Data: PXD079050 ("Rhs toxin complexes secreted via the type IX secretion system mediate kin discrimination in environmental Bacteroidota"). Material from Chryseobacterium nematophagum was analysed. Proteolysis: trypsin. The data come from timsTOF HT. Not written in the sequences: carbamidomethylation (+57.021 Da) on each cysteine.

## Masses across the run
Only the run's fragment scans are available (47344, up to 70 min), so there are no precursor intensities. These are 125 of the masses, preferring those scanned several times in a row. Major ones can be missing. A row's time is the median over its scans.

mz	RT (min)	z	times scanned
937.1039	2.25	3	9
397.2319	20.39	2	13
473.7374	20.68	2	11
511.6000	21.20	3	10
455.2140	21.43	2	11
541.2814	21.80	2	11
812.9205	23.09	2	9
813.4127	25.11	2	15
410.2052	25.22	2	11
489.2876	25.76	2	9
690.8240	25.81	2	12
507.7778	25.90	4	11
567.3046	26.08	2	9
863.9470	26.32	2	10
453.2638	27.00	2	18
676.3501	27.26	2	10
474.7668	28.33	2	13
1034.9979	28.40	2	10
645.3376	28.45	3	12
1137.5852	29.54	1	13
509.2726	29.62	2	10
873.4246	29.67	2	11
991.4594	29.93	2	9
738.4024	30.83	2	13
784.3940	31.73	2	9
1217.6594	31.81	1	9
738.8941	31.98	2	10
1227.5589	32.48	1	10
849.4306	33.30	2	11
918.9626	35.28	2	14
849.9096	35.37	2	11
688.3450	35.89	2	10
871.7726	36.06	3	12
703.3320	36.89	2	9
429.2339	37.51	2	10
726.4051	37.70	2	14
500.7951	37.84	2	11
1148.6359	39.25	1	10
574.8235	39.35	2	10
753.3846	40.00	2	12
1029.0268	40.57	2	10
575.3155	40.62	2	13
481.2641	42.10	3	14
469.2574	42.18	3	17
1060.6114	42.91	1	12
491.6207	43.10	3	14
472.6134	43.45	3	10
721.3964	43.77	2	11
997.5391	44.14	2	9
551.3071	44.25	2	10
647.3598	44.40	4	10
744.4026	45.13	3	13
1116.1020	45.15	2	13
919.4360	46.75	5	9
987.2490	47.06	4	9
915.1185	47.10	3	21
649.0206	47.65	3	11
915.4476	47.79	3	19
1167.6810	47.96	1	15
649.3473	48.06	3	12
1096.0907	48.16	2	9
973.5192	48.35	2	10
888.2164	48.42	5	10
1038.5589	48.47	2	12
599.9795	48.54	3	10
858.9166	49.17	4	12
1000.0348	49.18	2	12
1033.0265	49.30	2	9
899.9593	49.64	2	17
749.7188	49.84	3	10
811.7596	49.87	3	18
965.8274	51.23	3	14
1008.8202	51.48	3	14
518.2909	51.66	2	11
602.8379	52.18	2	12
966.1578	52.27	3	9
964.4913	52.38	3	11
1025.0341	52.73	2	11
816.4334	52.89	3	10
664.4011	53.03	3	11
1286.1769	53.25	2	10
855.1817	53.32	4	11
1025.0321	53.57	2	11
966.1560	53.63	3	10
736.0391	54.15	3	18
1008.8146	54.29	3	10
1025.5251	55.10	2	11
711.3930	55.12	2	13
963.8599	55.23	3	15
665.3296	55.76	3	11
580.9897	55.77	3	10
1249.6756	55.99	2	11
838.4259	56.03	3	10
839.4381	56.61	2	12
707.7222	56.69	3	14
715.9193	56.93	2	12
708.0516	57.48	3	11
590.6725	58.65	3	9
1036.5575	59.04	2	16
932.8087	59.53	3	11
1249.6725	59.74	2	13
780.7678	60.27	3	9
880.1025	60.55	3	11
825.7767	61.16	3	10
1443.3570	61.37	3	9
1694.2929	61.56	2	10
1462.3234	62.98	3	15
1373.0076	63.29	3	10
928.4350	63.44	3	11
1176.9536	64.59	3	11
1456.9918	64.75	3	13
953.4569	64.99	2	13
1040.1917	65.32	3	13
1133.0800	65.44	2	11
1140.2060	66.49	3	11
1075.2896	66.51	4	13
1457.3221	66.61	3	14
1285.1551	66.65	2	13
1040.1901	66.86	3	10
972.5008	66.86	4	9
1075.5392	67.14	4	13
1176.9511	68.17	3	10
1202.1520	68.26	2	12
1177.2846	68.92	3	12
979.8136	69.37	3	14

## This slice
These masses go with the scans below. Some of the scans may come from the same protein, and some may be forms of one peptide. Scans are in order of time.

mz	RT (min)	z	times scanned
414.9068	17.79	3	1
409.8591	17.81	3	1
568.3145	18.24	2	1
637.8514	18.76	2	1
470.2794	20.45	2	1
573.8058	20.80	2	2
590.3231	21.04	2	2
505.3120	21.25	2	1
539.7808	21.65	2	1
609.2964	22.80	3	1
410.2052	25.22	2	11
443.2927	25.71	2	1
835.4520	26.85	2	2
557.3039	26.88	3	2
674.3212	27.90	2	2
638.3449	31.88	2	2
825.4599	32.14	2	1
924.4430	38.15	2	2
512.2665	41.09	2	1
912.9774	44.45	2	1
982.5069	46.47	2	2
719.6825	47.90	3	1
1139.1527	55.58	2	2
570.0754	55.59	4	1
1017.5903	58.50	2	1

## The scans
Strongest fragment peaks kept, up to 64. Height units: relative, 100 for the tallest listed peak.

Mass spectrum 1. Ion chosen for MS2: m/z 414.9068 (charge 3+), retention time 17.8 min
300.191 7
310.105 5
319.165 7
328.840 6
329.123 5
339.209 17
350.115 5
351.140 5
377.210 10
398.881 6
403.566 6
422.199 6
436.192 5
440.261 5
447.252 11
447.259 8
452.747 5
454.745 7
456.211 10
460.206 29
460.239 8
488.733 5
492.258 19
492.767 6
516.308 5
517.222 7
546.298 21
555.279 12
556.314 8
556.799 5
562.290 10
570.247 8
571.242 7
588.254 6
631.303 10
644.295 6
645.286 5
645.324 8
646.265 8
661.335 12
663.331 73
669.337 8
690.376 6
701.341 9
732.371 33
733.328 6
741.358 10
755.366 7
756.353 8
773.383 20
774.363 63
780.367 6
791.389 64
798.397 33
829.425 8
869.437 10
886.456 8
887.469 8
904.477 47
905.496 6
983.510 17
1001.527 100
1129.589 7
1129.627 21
Candidate: LKPLQTDKDGK
Reliability: firm, 99%
Other candidates: none
Source protein: Chaperone protein HtpG (htpG, A0A3M7L7I2)
Identified fragments: 319.17 y3 | 447.26 y4 | 452.75 y8^2 | 460.21 int TDKD | 492.26 y9-H2O^2 | 555.28 int PLQTD | 556.31 y10-H2O^2 | 556.80 y10-NH3^2 | 562.29 y5 | 645.32 y6-H2O | 663.33 y6 | 773.38 y7-H2O | 774.36 y7-NH3 | 791.39 y7 | 886.46 y8-H2O | 887.47 y8-NH3 | 904.48 y8 | 983.51 y9-H2O | 1001.53 y9 | 1129.63 y10

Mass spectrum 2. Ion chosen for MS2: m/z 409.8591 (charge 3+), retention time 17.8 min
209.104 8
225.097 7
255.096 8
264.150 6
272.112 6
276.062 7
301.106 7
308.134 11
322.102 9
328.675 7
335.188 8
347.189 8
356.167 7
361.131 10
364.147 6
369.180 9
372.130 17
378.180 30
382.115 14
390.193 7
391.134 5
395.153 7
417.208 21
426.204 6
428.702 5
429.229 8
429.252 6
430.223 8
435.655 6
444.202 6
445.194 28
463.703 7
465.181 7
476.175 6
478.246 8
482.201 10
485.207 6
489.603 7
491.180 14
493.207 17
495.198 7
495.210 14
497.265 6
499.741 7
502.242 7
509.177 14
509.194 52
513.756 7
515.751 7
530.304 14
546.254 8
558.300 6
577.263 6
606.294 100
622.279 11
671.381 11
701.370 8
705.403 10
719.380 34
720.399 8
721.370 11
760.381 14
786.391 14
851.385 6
Candidate: HSM[Oxidation]HIIDCAK
Reliability: firm, 99%
Other candidates: none
Source protein: Probable transaldolase (fsa, A0A3M7L8T4)
Identified fragments: 225.10 b2 | 255.10 b4^2 | 308.13 b3-CH4SO | 372.13 b3 | 378.18 y3 | 445.19 b4-CH4SO | 476.18 y4-NH3 | 491.18 b4-H2O | 493.21 y4 | 502.24 y8^2 | 509.19 b4 | 606.29 y5 | 622.28 b5 | 701.37 y6-H2O | 719.38 y6 | 786.39 b7-CH4SO

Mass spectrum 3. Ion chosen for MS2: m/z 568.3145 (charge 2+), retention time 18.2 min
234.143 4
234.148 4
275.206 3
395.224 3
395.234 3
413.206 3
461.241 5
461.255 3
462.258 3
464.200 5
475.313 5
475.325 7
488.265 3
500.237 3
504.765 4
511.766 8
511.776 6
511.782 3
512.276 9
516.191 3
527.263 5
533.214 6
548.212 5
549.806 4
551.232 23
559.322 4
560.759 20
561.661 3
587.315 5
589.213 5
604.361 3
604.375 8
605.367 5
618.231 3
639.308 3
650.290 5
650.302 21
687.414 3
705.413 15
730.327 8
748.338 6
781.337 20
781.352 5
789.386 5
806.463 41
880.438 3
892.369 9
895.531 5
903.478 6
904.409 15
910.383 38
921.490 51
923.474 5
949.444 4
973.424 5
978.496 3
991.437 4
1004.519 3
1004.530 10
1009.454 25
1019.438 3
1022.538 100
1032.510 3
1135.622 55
Candidate: ITDTTESIKK
Reliability: firm, 99%
Other candidates: none
Source protein: Lysine--tRNA ligase (lysS, A0A3M7L707)
Identified fragments: 275.21 y2 | 395.22 y7-NH3^2 | 413.21 b4-H2O | 461.26 y8^2 | 475.33 y4 | 511.78 y9^2 | 604.36 y5 | 687.41 y6-H2O | 705.41 y6 | 730.33 b7-H2O | 748.34 b7 | 806.46 y7 | 903.48 y8-H2O | 921.49 y8 | 1004.53 y9-H2O | 1022.54 y9 | 1135.62 precursor

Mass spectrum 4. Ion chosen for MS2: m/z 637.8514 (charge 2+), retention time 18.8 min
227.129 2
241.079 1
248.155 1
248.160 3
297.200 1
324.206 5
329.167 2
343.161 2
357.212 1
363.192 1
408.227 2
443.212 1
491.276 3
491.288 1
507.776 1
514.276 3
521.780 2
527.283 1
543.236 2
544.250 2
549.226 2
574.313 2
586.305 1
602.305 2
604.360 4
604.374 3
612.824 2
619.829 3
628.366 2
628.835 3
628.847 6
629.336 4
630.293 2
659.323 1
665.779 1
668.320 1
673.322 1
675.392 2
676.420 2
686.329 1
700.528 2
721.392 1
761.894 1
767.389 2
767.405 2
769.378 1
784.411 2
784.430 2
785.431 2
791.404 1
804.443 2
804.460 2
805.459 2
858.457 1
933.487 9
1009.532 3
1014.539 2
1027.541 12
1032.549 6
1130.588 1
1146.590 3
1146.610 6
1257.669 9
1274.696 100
Candidate: KNVEEAIKDTK
Reliability: firm, 99%
Other candidates: none
Source protein: Chaperone protein HtpG (htpG, A0A3M7L7I2)
Identified fragments: 248.16 y2 | 324.21 b3-H2O | 343.16 int NVE | 357.21 int IKD | 363.19 y3 | 443.21 int EEAI | 491.29 y4 | 507.78 y9-H2O^2 | 514.28 b9^2 | 604.36 y5 | 628.85 precursor-H2O^2 | 629.34 precursor-NH3^2 | 675.39 y6 | 767.39 b7-NH3 | 784.41 b7 | 804.44 y7 | 933.49 y8 | 1009.53 b9-H2O | 1014.54 y9-H2O | 1027.54 b9 | 1032.55 y9 | 1146.61 y10 | 1274.70 precursor

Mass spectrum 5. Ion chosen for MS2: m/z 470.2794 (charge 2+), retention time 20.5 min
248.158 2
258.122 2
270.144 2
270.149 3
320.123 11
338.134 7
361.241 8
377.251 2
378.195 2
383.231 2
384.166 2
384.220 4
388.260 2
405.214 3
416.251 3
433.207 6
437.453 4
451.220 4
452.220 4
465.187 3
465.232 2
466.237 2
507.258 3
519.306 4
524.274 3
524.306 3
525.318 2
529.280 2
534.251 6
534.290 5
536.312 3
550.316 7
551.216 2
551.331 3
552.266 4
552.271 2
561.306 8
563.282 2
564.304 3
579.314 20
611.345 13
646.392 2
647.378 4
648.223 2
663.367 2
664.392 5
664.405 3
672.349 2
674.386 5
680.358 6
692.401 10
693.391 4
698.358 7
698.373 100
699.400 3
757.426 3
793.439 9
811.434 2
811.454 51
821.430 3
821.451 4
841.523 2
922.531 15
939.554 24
Candidate: KISSYITK
Reliability: firm, 99%
Other candidates: none
Source protein: Chaperone protein HtpG (htpG, A0A3M7L7I2)
Identified fragments: 248.16 y2 | 320.12 int SSY-H2O | 338.13 int SSY | 361.24 y3 | 416.25 b4 | 451.22 int ISSY | 465.23 int SYIT | 524.31 y4 | 561.31 b5-H2O | 579.31 b5 | 611.35 y5 | 664.41 a6 | 674.39 b6-H2O | 680.36 y6-H2O | 692.40 b6 | 698.37 y6 | 793.44 b7 | 811.45 y7 | 939.55 precursor

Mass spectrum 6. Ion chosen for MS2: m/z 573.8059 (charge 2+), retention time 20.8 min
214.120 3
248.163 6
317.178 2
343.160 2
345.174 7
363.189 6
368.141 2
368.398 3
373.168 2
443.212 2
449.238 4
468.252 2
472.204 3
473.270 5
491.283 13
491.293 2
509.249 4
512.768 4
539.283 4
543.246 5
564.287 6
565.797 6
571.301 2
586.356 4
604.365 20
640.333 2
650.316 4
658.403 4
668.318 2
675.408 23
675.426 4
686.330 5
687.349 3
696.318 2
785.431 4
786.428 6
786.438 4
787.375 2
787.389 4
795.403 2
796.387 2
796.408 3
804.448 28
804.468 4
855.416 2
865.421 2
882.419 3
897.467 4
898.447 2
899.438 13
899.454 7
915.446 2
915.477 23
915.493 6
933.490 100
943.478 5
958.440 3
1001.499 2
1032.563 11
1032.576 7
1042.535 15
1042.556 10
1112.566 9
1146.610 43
Relative to scan 4, this peptide measures about 128.09 Da lighter. Recurring here: that scan's y2, y3, y4, y5, y6, y7, y8 and y9. Moved by the same mass: that scan's b9 to 899.45 (b8 here).
Candidate: NVEEAIKDTK
Reliability: firm, 99%
Other candidates: none
Source protein: Chaperone protein HtpG (htpG, A0A3M7L7I2)
Identified fragments: 214.12 b2 | 248.16 y2 | 343.16 b3 | 345.17 y3-H2O | 363.19 y3 | 443.21 int EEAI | 472.20 b4 | 473.27 y4-H2O | 491.28 y4 | 543.25 b5 | 586.36 y5-H2O | 604.37 y5 | 675.41 y6 | 786.44 y7-H2O | 804.45 y7 | 882.42 b8-NH3 | 899.45 b8 | 915.48 y8-H2O | 933.49 y8 | 1032.56 y9 | 1146.61 precursor

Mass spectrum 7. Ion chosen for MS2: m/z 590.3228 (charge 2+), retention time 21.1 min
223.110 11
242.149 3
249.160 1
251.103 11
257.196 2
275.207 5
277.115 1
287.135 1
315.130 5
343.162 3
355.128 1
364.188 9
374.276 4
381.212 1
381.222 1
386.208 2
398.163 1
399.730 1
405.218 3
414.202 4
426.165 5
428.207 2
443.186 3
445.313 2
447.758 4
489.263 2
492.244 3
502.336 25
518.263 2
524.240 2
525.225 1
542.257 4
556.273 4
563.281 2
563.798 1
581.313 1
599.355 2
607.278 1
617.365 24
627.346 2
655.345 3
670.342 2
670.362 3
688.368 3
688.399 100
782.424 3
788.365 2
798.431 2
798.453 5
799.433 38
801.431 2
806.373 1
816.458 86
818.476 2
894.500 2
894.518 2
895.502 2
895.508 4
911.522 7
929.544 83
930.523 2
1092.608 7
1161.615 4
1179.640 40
Candidate: SYLQADGAVKK
Reliability: firm, 99%
Other candidates: none
Source protein: Chaperone protein HtpG (htpG, A0A3M7L7I2)
Identified fragments: 223.11 a2 | 242.15 int LQ | 251.10 b2 | 257.20 y2-H2O | 275.21 y2 | 315.13 int QAD | 343.16 int DGAV | 364.19 b3 | 374.28 y3 | 399.73 y8-H2O^2 | 445.31 y4 | 492.24 b4 | 502.34 y5 | 563.28 b5 | 581.31 precursor-H2O^2 | 599.36 y6-H2O | 617.37 y6 | 688.40 y7 | 788.37 b8-H2O | 798.45 y8-H2O | 799.43 y8-NH3 | 806.37 b8 | 816.46 y8 | 911.52 y9-H2O | 929.54 y9 | 1092.61 y10 | 1179.64 precursor

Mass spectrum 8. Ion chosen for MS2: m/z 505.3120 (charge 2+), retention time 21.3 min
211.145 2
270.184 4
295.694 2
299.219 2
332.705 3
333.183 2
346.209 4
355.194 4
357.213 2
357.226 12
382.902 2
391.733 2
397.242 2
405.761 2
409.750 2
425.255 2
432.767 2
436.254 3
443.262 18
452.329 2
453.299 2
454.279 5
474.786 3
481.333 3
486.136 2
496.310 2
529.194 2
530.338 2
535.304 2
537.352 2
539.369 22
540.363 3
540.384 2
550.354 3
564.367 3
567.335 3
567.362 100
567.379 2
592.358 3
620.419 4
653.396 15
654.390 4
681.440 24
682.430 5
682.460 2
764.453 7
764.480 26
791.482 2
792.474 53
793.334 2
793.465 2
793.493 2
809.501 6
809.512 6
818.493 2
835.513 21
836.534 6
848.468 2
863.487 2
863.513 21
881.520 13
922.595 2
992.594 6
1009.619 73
Candidate: SLRPLPQAK
Reliability: firm, 99%
Other candidates: none
Source protein: Lysine--tRNA ligase (lysS, A0A3M7L707)
Identified fragments: 211.15 int PL | 346.21 y3 | 357.23 b3 | 425.26 y4-H2O | 436.25 int PLPQ | 443.26 y4 | 454.28 b4 | 496.31 precursor-H2O^2 | 539.37 a5 | 567.36 b5 | 653.40 y6 | 764.48 a7 | 792.47 b7 | 809.50 y7 | 835.51 a8 | 863.51 b8 | 1009.62 precursor

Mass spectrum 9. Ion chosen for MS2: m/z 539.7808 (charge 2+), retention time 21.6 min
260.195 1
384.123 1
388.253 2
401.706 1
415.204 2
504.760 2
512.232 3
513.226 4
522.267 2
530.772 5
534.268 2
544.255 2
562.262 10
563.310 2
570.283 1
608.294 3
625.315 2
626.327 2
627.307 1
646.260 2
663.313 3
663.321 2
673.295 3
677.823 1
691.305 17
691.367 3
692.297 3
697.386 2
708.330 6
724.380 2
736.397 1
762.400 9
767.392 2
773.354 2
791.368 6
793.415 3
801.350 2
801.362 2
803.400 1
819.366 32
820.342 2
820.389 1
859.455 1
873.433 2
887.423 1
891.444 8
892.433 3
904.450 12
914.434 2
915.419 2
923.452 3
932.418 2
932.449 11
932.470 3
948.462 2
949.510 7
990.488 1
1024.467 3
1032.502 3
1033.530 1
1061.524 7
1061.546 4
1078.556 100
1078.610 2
Candidate: ERFEEQLK
Reliability: firm, 99%
Other candidates: none
Source protein: Lysine--tRNA ligase (lysS, A0A3M7L707)
Identified fragments: 260.20 y2 | 388.25 y3 | 415.20 b3-H2O | 530.77 precursor-H2O^2 | 534.27 a4 | 544.26 b4-H2O | 562.26 b4 | 663.31 a5 | 673.30 b5-H2O | 691.31 b5 | 791.37 a6 | 793.42 y6 | 801.35 b6-H2O | 819.37 b6 | 904.45 a7 | 914.43 b7-H2O | 915.42 b7-NH3 | 932.45 b7 | 949.51 y7 | 1078.56 precursor

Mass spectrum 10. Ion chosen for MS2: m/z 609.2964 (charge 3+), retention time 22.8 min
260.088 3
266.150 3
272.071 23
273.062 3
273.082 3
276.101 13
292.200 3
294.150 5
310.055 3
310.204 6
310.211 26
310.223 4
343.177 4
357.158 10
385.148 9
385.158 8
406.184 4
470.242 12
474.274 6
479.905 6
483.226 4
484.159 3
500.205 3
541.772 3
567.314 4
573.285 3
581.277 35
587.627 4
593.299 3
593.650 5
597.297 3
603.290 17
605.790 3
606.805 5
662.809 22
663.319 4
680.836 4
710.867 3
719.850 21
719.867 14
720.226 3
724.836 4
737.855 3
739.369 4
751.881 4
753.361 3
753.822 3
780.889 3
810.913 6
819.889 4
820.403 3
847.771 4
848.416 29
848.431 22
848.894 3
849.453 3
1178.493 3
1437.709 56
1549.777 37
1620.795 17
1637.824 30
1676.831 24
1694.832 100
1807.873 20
Candidate: MGSLINENREDYEKK
Reliability: firm, 99%
Other candidates: none
Source protein: Chaperone protein HtpG (htpG, A0A3M7L7I2)
Identified fragments: 276.10 b3 | 567.31 y4 | 603.29 precursor-H2O^3 | 605.79 y9^2 | 662.81 y10^2 | 1437.71 y11 | 1620.80 y13-NH3 | 1637.82 y13 | 1676.83 y14-H2O | 1694.83 y14

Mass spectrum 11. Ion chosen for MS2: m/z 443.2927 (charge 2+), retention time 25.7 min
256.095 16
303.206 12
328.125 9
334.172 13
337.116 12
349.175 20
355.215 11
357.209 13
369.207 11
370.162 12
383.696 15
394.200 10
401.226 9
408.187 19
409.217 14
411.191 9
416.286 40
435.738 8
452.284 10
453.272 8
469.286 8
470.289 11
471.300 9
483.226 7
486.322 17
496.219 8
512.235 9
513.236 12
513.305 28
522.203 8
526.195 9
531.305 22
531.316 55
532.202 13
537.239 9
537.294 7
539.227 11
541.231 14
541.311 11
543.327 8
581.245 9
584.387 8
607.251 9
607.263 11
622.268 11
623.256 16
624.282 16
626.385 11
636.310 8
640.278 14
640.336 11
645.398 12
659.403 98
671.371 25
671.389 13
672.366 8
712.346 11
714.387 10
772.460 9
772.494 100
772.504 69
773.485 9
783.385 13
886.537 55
Candidate: ILKDLGVK
Reliability: firm, 98%
Other candidates: none
Source protein: Transcription termination factor Rho (rho, A0A3M7TF54)
Identified fragments: 303.21 y3 | 416.29 y4 | 452.28 b4-H2O | 453.27 b4-NH3 | 470.29 b4 | 513.31 y5-H2O | 531.32 y5 | 659.40 y6 | 772.49 y7

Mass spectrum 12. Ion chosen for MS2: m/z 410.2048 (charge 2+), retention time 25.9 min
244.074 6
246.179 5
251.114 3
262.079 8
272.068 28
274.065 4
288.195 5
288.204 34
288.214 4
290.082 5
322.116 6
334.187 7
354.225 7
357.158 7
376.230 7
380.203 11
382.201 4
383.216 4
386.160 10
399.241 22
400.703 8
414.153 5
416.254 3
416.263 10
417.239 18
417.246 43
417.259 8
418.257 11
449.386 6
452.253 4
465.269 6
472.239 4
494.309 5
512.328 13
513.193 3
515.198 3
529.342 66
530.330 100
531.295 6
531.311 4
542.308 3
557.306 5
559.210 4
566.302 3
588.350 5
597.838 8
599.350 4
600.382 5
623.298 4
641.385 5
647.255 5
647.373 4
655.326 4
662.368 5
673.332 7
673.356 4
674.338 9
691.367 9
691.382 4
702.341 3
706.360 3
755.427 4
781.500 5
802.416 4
Candidate: CEIGNVK
Reliability: good, 85%
Other candidates: none
Identified fragments: 246.18 y2 | 272.07 b2-H2O | 290.08 b2 | 417.25 y4 | 530.33 y5

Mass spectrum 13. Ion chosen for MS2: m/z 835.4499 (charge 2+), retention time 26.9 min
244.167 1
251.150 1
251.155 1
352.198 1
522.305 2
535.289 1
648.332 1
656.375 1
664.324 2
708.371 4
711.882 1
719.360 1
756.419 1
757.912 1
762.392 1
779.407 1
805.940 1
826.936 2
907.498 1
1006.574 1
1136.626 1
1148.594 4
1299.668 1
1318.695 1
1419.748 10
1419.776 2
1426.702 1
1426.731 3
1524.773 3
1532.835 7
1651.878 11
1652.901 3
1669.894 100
Candidate: HLTGIGEAKVEYGAPK
Reliability: firm, 99%
Other candidates: none
Source protein: Chaperone protein HtpG (htpG, A0A3M7L7I2)
Identified fragments: 244.17 y2 | 251.15 b2 | 352.20 b3 | 522.31 b5 | 535.29 y5 | 664.32 y6 | 708.37 b7 | 757.91 y15-H2O^2 | 762.39 b15^2 | 779.41 b8 | 826.94 precursor-NH3^2 | 907.50 b9 | 1006.57 b10 | 1148.59 y11 | 1318.70 y13 | 1419.75 y14 | 1426.73 b14 | 1532.84 y15 | 1669.89 precursor

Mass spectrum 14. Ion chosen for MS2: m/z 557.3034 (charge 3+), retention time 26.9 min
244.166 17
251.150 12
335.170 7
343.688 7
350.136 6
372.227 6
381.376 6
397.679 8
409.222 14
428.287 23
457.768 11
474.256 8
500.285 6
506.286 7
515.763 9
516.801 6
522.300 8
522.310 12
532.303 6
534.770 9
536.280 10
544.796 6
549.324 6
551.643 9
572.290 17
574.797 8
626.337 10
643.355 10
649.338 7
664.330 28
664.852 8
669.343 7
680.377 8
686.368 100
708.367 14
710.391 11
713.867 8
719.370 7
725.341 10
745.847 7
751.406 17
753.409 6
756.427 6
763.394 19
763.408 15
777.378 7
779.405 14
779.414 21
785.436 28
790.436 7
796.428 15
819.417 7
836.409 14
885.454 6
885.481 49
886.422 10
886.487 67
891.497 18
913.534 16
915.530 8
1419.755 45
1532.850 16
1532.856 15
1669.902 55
The same neutral mass as scan 13, in a different charge state and at about the same time. The peaks in common include that scan's b2, b5, b7, b8, y2, y6, y14 and y15.
Candidate: HLTGIGEAKVEYGAPK
Reliability: firm, 99%
Other candidates: none
Source protein: Chaperone protein HtpG (htpG, A0A3M7L7I2)
Identified fragments: 244.17 y2 | 251.15 b2 | 350.14 int EYG | 372.23 y4 | 409.22 b4 | 522.30 b5 | 574.80 y11^2 | 664.33 y6 | 669.34 b13-H2O^2 | 680.38 a7 | 708.37 b7 | 710.39 y14^2 | 713.87 b14^2 | 751.41 a8 | 763.39 y7 | 779.41 b8 | 891.50 y8 | 1419.76 y14 | 1532.85 y15 | 1669.90 precursor

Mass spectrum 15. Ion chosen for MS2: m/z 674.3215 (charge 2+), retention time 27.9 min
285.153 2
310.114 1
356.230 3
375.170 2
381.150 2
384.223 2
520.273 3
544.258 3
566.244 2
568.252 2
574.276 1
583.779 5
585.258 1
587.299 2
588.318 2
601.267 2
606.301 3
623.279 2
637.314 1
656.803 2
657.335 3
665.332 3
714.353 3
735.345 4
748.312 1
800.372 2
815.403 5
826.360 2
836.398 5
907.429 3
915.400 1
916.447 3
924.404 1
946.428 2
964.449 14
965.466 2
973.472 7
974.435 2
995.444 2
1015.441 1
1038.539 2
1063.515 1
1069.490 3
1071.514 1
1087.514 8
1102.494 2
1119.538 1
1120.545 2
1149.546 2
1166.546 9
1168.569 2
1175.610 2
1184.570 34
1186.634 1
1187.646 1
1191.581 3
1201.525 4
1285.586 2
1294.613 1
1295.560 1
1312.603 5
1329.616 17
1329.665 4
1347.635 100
Candidate: GDHAEISTYLNK
Reliability: good, 90%
Other candidates: none
Source protein: Fe-S-binding domain-containing protein (D1632_05255, A0A3M7LC55)
Identified fragments: 310.11 b3 | 356.23 y3-H2O | 381.15 b4 | 520.27 y4-NH3 | 544.26 b10^2 | 601.27 b11^2 | 623.28 b6 | 637.31 y11-NH3^2 | 665.33 precursor-H2O^2 | 946.43 a9 | 974.44 b9 | 1038.54 y9 | 1069.49 b10-H2O | 1087.51 b10 | 1175.61 y10 | 1201.53 b11

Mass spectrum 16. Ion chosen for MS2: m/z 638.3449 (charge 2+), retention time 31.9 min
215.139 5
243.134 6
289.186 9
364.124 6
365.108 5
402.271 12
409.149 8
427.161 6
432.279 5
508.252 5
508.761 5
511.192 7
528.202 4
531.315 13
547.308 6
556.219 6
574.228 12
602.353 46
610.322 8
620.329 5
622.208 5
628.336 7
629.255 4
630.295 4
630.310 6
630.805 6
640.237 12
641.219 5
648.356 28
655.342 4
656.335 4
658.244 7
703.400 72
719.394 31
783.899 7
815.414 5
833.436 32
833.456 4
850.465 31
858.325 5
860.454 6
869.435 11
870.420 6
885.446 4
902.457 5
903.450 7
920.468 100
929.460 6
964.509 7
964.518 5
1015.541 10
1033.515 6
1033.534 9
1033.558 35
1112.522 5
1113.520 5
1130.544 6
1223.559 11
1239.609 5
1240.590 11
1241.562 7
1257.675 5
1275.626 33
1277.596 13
Candidate: ELISNATDATLK
Reliability: firm, 99%
Other candidates: none
Source protein: Chaperone protein HtpG (htpG, A0A3M7L7I2)
Identified fragments: 215.14 a2 | 243.13 b2 | 432.28 y4 | 508.76 y10-NH3^2 | 547.31 y5 | 610.32 b6-H2O | 628.34 b6 | 648.36 y6 | 719.39 y7 | 833.44 y8 | 902.46 y9-H2O | 920.47 y9 | 1015.54 y10-H2O | 1033.56 y10

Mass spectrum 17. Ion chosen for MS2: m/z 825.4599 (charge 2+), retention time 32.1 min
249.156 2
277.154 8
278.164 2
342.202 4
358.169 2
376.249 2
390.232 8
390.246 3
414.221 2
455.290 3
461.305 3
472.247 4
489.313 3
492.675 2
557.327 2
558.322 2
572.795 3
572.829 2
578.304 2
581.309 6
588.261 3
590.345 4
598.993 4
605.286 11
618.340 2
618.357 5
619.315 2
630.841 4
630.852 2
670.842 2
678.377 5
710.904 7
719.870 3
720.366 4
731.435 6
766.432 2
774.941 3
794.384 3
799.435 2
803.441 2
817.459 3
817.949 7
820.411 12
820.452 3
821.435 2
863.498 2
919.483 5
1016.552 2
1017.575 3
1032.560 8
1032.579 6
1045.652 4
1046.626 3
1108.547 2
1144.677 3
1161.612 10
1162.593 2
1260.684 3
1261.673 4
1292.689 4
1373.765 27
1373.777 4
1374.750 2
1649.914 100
Candidate: unassigned

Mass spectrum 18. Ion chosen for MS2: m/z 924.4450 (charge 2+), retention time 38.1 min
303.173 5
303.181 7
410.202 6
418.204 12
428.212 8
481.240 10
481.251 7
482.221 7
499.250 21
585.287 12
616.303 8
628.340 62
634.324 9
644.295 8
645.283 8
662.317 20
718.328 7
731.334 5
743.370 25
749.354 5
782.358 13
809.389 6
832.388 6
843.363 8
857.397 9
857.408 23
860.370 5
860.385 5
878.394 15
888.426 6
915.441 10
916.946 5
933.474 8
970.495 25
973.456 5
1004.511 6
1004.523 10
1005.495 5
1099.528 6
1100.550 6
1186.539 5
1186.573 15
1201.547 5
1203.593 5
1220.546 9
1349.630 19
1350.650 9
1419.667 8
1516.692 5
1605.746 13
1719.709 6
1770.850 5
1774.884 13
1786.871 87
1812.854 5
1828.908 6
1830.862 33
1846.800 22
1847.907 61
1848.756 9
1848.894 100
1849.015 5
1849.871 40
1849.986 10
Candidate: EIANAYSELNDPIDQR
Reliability: firm, 99%
Other candidates: none
Source protein: Lysine--tRNA ligase (lysS, A0A3M7L707)
Identified fragments: 303.18 y2 | 410.20 b4-H2O | 418.20 y3 | 428.21 b4 | 481.24 b5-H2O | 482.22 b5-NH3 | 499.25 b5 | 628.34 y5 | 644.30 b6-H2O | 645.28 b6-NH3 | 662.32 b6 | 731.33 b7-H2O | 743.37 y6 | 749.35 b7 | 857.41 y7 | 860.39 b8-H2O | 878.39 b8 | 915.44 precursor-H2O^2 | 970.50 y8 | 973.46 b9-H2O | 1099.53 y9 | 1186.57 y10 | 1220.55 b11 | 1349.63 y11 | 1516.69 y13-H2O | 1605.75 y14

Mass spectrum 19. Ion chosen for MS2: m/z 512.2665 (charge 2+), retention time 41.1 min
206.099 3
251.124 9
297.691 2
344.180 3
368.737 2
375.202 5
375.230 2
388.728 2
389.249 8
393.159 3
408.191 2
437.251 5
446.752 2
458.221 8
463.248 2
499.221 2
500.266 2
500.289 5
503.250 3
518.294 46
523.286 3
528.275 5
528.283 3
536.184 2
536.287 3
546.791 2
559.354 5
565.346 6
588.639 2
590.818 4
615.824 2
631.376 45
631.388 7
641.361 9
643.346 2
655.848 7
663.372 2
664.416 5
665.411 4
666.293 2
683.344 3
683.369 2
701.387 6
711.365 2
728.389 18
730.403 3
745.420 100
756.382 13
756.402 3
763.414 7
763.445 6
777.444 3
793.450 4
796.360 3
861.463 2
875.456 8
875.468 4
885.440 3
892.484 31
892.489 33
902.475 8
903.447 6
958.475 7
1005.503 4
Candidate: MFNIETLR
Reliability: firm, 99%
Other candidates: none
Source protein: Transcription termination factor Rho (rho, A0A3M7TF54)
Identified fragments: 251.12 a2 | 344.18 int IET | 375.20 int FNI | 389.25 y3 | 393.16 b3 | 446.75 y7^2 | 458.22 int NIET | 500.29 y4-H2O | 518.29 y4 | 631.38 y5 | 728.39 y6-NH3 | 745.42 y6 | 875.47 y7-NH3 | 892.49 y7

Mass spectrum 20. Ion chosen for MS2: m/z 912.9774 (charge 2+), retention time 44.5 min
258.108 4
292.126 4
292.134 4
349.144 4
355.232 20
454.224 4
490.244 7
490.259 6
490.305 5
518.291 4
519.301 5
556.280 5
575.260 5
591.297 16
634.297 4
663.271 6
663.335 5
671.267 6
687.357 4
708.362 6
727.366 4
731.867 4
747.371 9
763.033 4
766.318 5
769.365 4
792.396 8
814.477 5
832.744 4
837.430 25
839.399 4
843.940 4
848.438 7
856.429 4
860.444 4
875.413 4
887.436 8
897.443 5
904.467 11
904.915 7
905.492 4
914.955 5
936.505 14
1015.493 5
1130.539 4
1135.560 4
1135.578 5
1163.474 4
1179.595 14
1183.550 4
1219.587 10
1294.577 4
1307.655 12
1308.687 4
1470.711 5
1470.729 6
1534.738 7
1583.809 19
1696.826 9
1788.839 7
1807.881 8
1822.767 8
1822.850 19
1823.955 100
Candidate: IQLYQNQ[Deamidated]VFVTDEVK
Reliability: fair, 70%
Other candidates: IQLYQN[Deamidated]QVFVTDEVK (speculative, 25%)
Too few site-determining ions to place the modification firmly.
Source protein: Chaperone protein HtpG (htpG, A0A3M7L7I2)
Identified fragments, assuming the first: 355.23 b3 | 490.24 y4 | 490.31 a4 | 518.29 b4 | 591.30 y5 | 792.40 y13^2 | 837.43 y7 | 856.43 y14^2 | 904.47 precursor-NH3^2 | 936.51 y8 | 1135.58 b9 | 1179.60 y10 | 1307.66 y11 | 1470.71 y12 | 1583.81 y13

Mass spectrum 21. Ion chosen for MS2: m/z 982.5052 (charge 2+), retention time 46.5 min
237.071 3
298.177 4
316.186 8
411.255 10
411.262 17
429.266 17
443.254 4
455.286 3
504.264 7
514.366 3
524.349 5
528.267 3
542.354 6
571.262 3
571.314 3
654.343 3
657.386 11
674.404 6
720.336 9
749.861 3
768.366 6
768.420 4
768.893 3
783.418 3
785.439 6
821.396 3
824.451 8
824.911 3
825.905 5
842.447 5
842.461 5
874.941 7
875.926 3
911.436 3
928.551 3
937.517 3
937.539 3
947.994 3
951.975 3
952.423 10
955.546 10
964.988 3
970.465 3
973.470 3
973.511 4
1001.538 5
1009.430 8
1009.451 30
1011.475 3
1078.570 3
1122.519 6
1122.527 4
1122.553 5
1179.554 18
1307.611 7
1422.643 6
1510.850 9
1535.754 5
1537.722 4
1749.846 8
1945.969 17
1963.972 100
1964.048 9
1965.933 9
Candidate: TLTIIDQGIGMTSEEVEK
Reliability: firm, 99%
Other candidates: none
Source protein: Chaperone protein HtpG (htpG, A0A3M7L7I2)
Identified fragments: 298.18 b3-H2O | 316.19 b3 | 411.26 b4-H2O | 429.27 b4 | 504.26 y4 | 524.35 b5-H2O | 542.35 b5 | 657.39 b6 | 720.34 y6 | 768.37 y14^2 | 768.42 b7-NH3 | 785.44 b7 | 821.40 y7 | 824.45 b8-H2O | 824.91 y15^2 | 842.46 b8 | 937.54 b9-H2O | 952.42 y8 | 955.55 b9 | 1009.45 y9 | 1122.53 y10 | 1179.55 y11 | 1307.61 y12 | 1422.64 y13 | 1749.85 y16

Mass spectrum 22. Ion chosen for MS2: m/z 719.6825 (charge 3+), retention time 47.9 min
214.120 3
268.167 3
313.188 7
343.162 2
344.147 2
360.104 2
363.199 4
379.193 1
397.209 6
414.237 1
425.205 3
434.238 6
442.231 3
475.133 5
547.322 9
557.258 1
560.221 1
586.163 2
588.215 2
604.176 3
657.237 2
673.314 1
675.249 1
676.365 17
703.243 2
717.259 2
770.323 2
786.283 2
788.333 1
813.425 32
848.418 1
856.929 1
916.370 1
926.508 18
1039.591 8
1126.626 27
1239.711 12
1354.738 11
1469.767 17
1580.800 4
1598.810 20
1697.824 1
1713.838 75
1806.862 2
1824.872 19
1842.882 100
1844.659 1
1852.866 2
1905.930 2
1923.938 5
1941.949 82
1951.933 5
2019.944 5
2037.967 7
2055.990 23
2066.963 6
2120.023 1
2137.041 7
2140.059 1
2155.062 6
Candidate: SDLETCITFLQKTWEER via the M+1 peak
Reliability: speculative, 25%
Other candidates: SDLETCITFLQ[Deamidated]KTWEER (speculative, 15%)
Deamidation and a 13C precursor both add about 1 Da.
Source protein: Cytochrome P450 (D1631_14560, A0A3M7THS2), if the peptide is right
Identified fragments, assuming the first: 848.42 y6 | 1824.87 a15 | 1852.87 b15

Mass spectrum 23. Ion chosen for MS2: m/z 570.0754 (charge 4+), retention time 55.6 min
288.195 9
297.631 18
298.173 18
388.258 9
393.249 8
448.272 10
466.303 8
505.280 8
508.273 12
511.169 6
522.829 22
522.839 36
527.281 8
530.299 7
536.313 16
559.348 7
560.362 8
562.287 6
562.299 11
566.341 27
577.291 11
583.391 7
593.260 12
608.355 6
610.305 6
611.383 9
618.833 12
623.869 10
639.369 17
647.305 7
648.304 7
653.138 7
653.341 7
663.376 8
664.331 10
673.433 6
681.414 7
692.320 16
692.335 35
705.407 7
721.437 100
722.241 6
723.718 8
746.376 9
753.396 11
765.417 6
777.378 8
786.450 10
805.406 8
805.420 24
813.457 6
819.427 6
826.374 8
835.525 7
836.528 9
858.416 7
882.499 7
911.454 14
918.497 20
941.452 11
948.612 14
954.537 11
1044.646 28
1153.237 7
Candidate: DKGYEVLLLDSPIIPHVIQK
Reliability: good, 90%
Other candidates: none
Source protein: Chaperone protein HtpG (htpG, A0A3M7L7I2)
Identified fragments: 298.17 int SPI | 388.26 y3 | 522.83 y9^2 | 566.34 y10^2 | 593.26 b5 | 623.87 y11^2 | 664.33 a6 | 692.32 b6 | 721.44 y6 | 805.41 b7 | 918.50 b8 | 1044.65 y9

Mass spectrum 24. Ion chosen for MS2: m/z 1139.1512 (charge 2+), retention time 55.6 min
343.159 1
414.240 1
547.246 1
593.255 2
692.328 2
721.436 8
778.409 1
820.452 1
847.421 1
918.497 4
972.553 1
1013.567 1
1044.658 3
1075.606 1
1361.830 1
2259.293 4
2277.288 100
The same neutral mass as scan 23, at another charge and at about the same time. The peaks in common include scan 23's b5, b6, b8, y6 and y9.
Candidate: DKGYEVLLLDSPIIPHVIQK
Reliability: good, 90%
Other candidates: none
Source protein: Chaperone protein HtpG (htpG, A0A3M7L7I2)
Identified fragments: 593.26 b5 | 692.33 b6 | 721.44 y6 | 918.50 b8 | 1013.57 b9-H2O | 1044.66 y9 | 2277.29 precursor

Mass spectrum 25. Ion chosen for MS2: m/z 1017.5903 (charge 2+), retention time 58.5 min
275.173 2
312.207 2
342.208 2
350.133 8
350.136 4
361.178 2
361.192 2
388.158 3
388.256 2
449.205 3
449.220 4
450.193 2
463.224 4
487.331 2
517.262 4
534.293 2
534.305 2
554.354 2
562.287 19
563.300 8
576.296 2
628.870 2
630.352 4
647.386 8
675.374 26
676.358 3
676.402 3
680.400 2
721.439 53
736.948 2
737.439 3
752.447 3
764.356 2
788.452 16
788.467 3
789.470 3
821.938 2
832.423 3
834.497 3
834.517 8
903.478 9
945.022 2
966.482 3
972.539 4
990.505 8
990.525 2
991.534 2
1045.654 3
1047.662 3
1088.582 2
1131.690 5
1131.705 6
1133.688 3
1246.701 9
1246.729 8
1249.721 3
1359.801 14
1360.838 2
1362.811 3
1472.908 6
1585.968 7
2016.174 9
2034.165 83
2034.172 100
Relative to scan 23, this peptide measures about 243.11 Da lighter. Recurring here: scan 23's y3 and y6. Shifted by that mass: scan 23's b6 to 449.21 (b4 here), b7 to 562.29 (b5 here).
Candidate: GYEVLLLDSPIIPHVIQK
Reliability: firm, 99%
Other candidates: none
Source protein: Chaperone protein HtpG (htpG, A0A3M7L7I2)
Identified fragments: 275.17 y2 | 350.14 b3 | 388.26 y3 | 449.21 b4 | 487.33 y4 | 534.29 a5 | 562.29 b5 | 675.37 b6 | 680.40 y12^2 | 721.44 y6 | 736.95 y13^2 | 788.45 b7 | 834.52 y7 | 903.48 b8 | 990.51 b9 | 1131.69 y10 | 1246.73 y11 | 1359.80 y12 | 1472.91 y13 | 1585.97 y14 | 2034.17 precursor

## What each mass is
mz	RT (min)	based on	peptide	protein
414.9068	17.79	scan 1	LKPLQTDKDGK	htpG
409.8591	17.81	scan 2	HSM[Oxidation]HIIDCAK	fsa
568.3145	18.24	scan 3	ITDTTESIKK	lysS
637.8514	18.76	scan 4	KNVEEAIKDTK	htpG
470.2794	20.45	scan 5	KISSYITK	htpG
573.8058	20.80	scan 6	NVEEAIKDTK	htpG
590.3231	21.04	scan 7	SYLQADGAVKK	htpG
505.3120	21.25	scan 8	SLRPLPQAK	lysS
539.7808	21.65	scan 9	ERFEEQLK	lysS
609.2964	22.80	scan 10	MGSLINENREDYEKK	htpG
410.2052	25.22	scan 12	CEIGNVK	-
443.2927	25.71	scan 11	ILKDLGVK	rho
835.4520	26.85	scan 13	HLTGIGEAKVEYGAPK	htpG
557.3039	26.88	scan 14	HLTGIGEAKVEYGAPK	htpG
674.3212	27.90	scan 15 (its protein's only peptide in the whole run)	GDHAEISTYLNK	Fe-S-binding domain-containing protein (A0A3M7LC55) (rests on one peptide)
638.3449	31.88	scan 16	ELISNATDATLK	htpG
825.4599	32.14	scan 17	no label	-
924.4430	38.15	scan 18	EIANAYSELNDPIDQR	lysS
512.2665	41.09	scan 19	MFNIETLR	rho
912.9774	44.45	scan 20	IQLYQNQ[Deamidated]VFVTDEVK (site uncertain)	htpG
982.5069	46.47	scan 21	TLTIIDQGIGMTSEEVEK	htpG
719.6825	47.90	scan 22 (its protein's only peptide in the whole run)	SDLETCITFLQKTWEER via the M+1 peak (only a guess)	Cytochrome P450 (A0A3M7THS2), if the peptide is right (rests on one peptide)
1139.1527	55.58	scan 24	DKGYEVLLLDSPIIPHVIQK	htpG
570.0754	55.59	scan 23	DKGYEVLLLDSPIIPHVIQK	htpG
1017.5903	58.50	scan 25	GYEVLLLDSPIIPHVIQK	htpG

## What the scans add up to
- Scans 1, 4, 5, 6, 7, 10, 13, 14, 16, 20, 21, 23, 24 and 25: 12 peptides of Chaperone protein HtpG (htpG, A0A3M7L7I2). These scans cover residues 31-42, 45-60, 71-88, 300-314, 340-357, 363-377, 422-432, 453-472 and 514-524 of its 630 residues.
- Scans 3, 8, 9 and 18: 4 peptides of Lysine--tRNA ligase (lysS, A0A3M7L707). These scans cover residues 32-41, 135-143 and 414-437 of its 566 residues.
- Scans 11 and 19: 2 peptides of Transcription termination factor Rho (rho, A0A3M7TF54). These scans cover residues 1-8 and 18-25 of its 622 residues.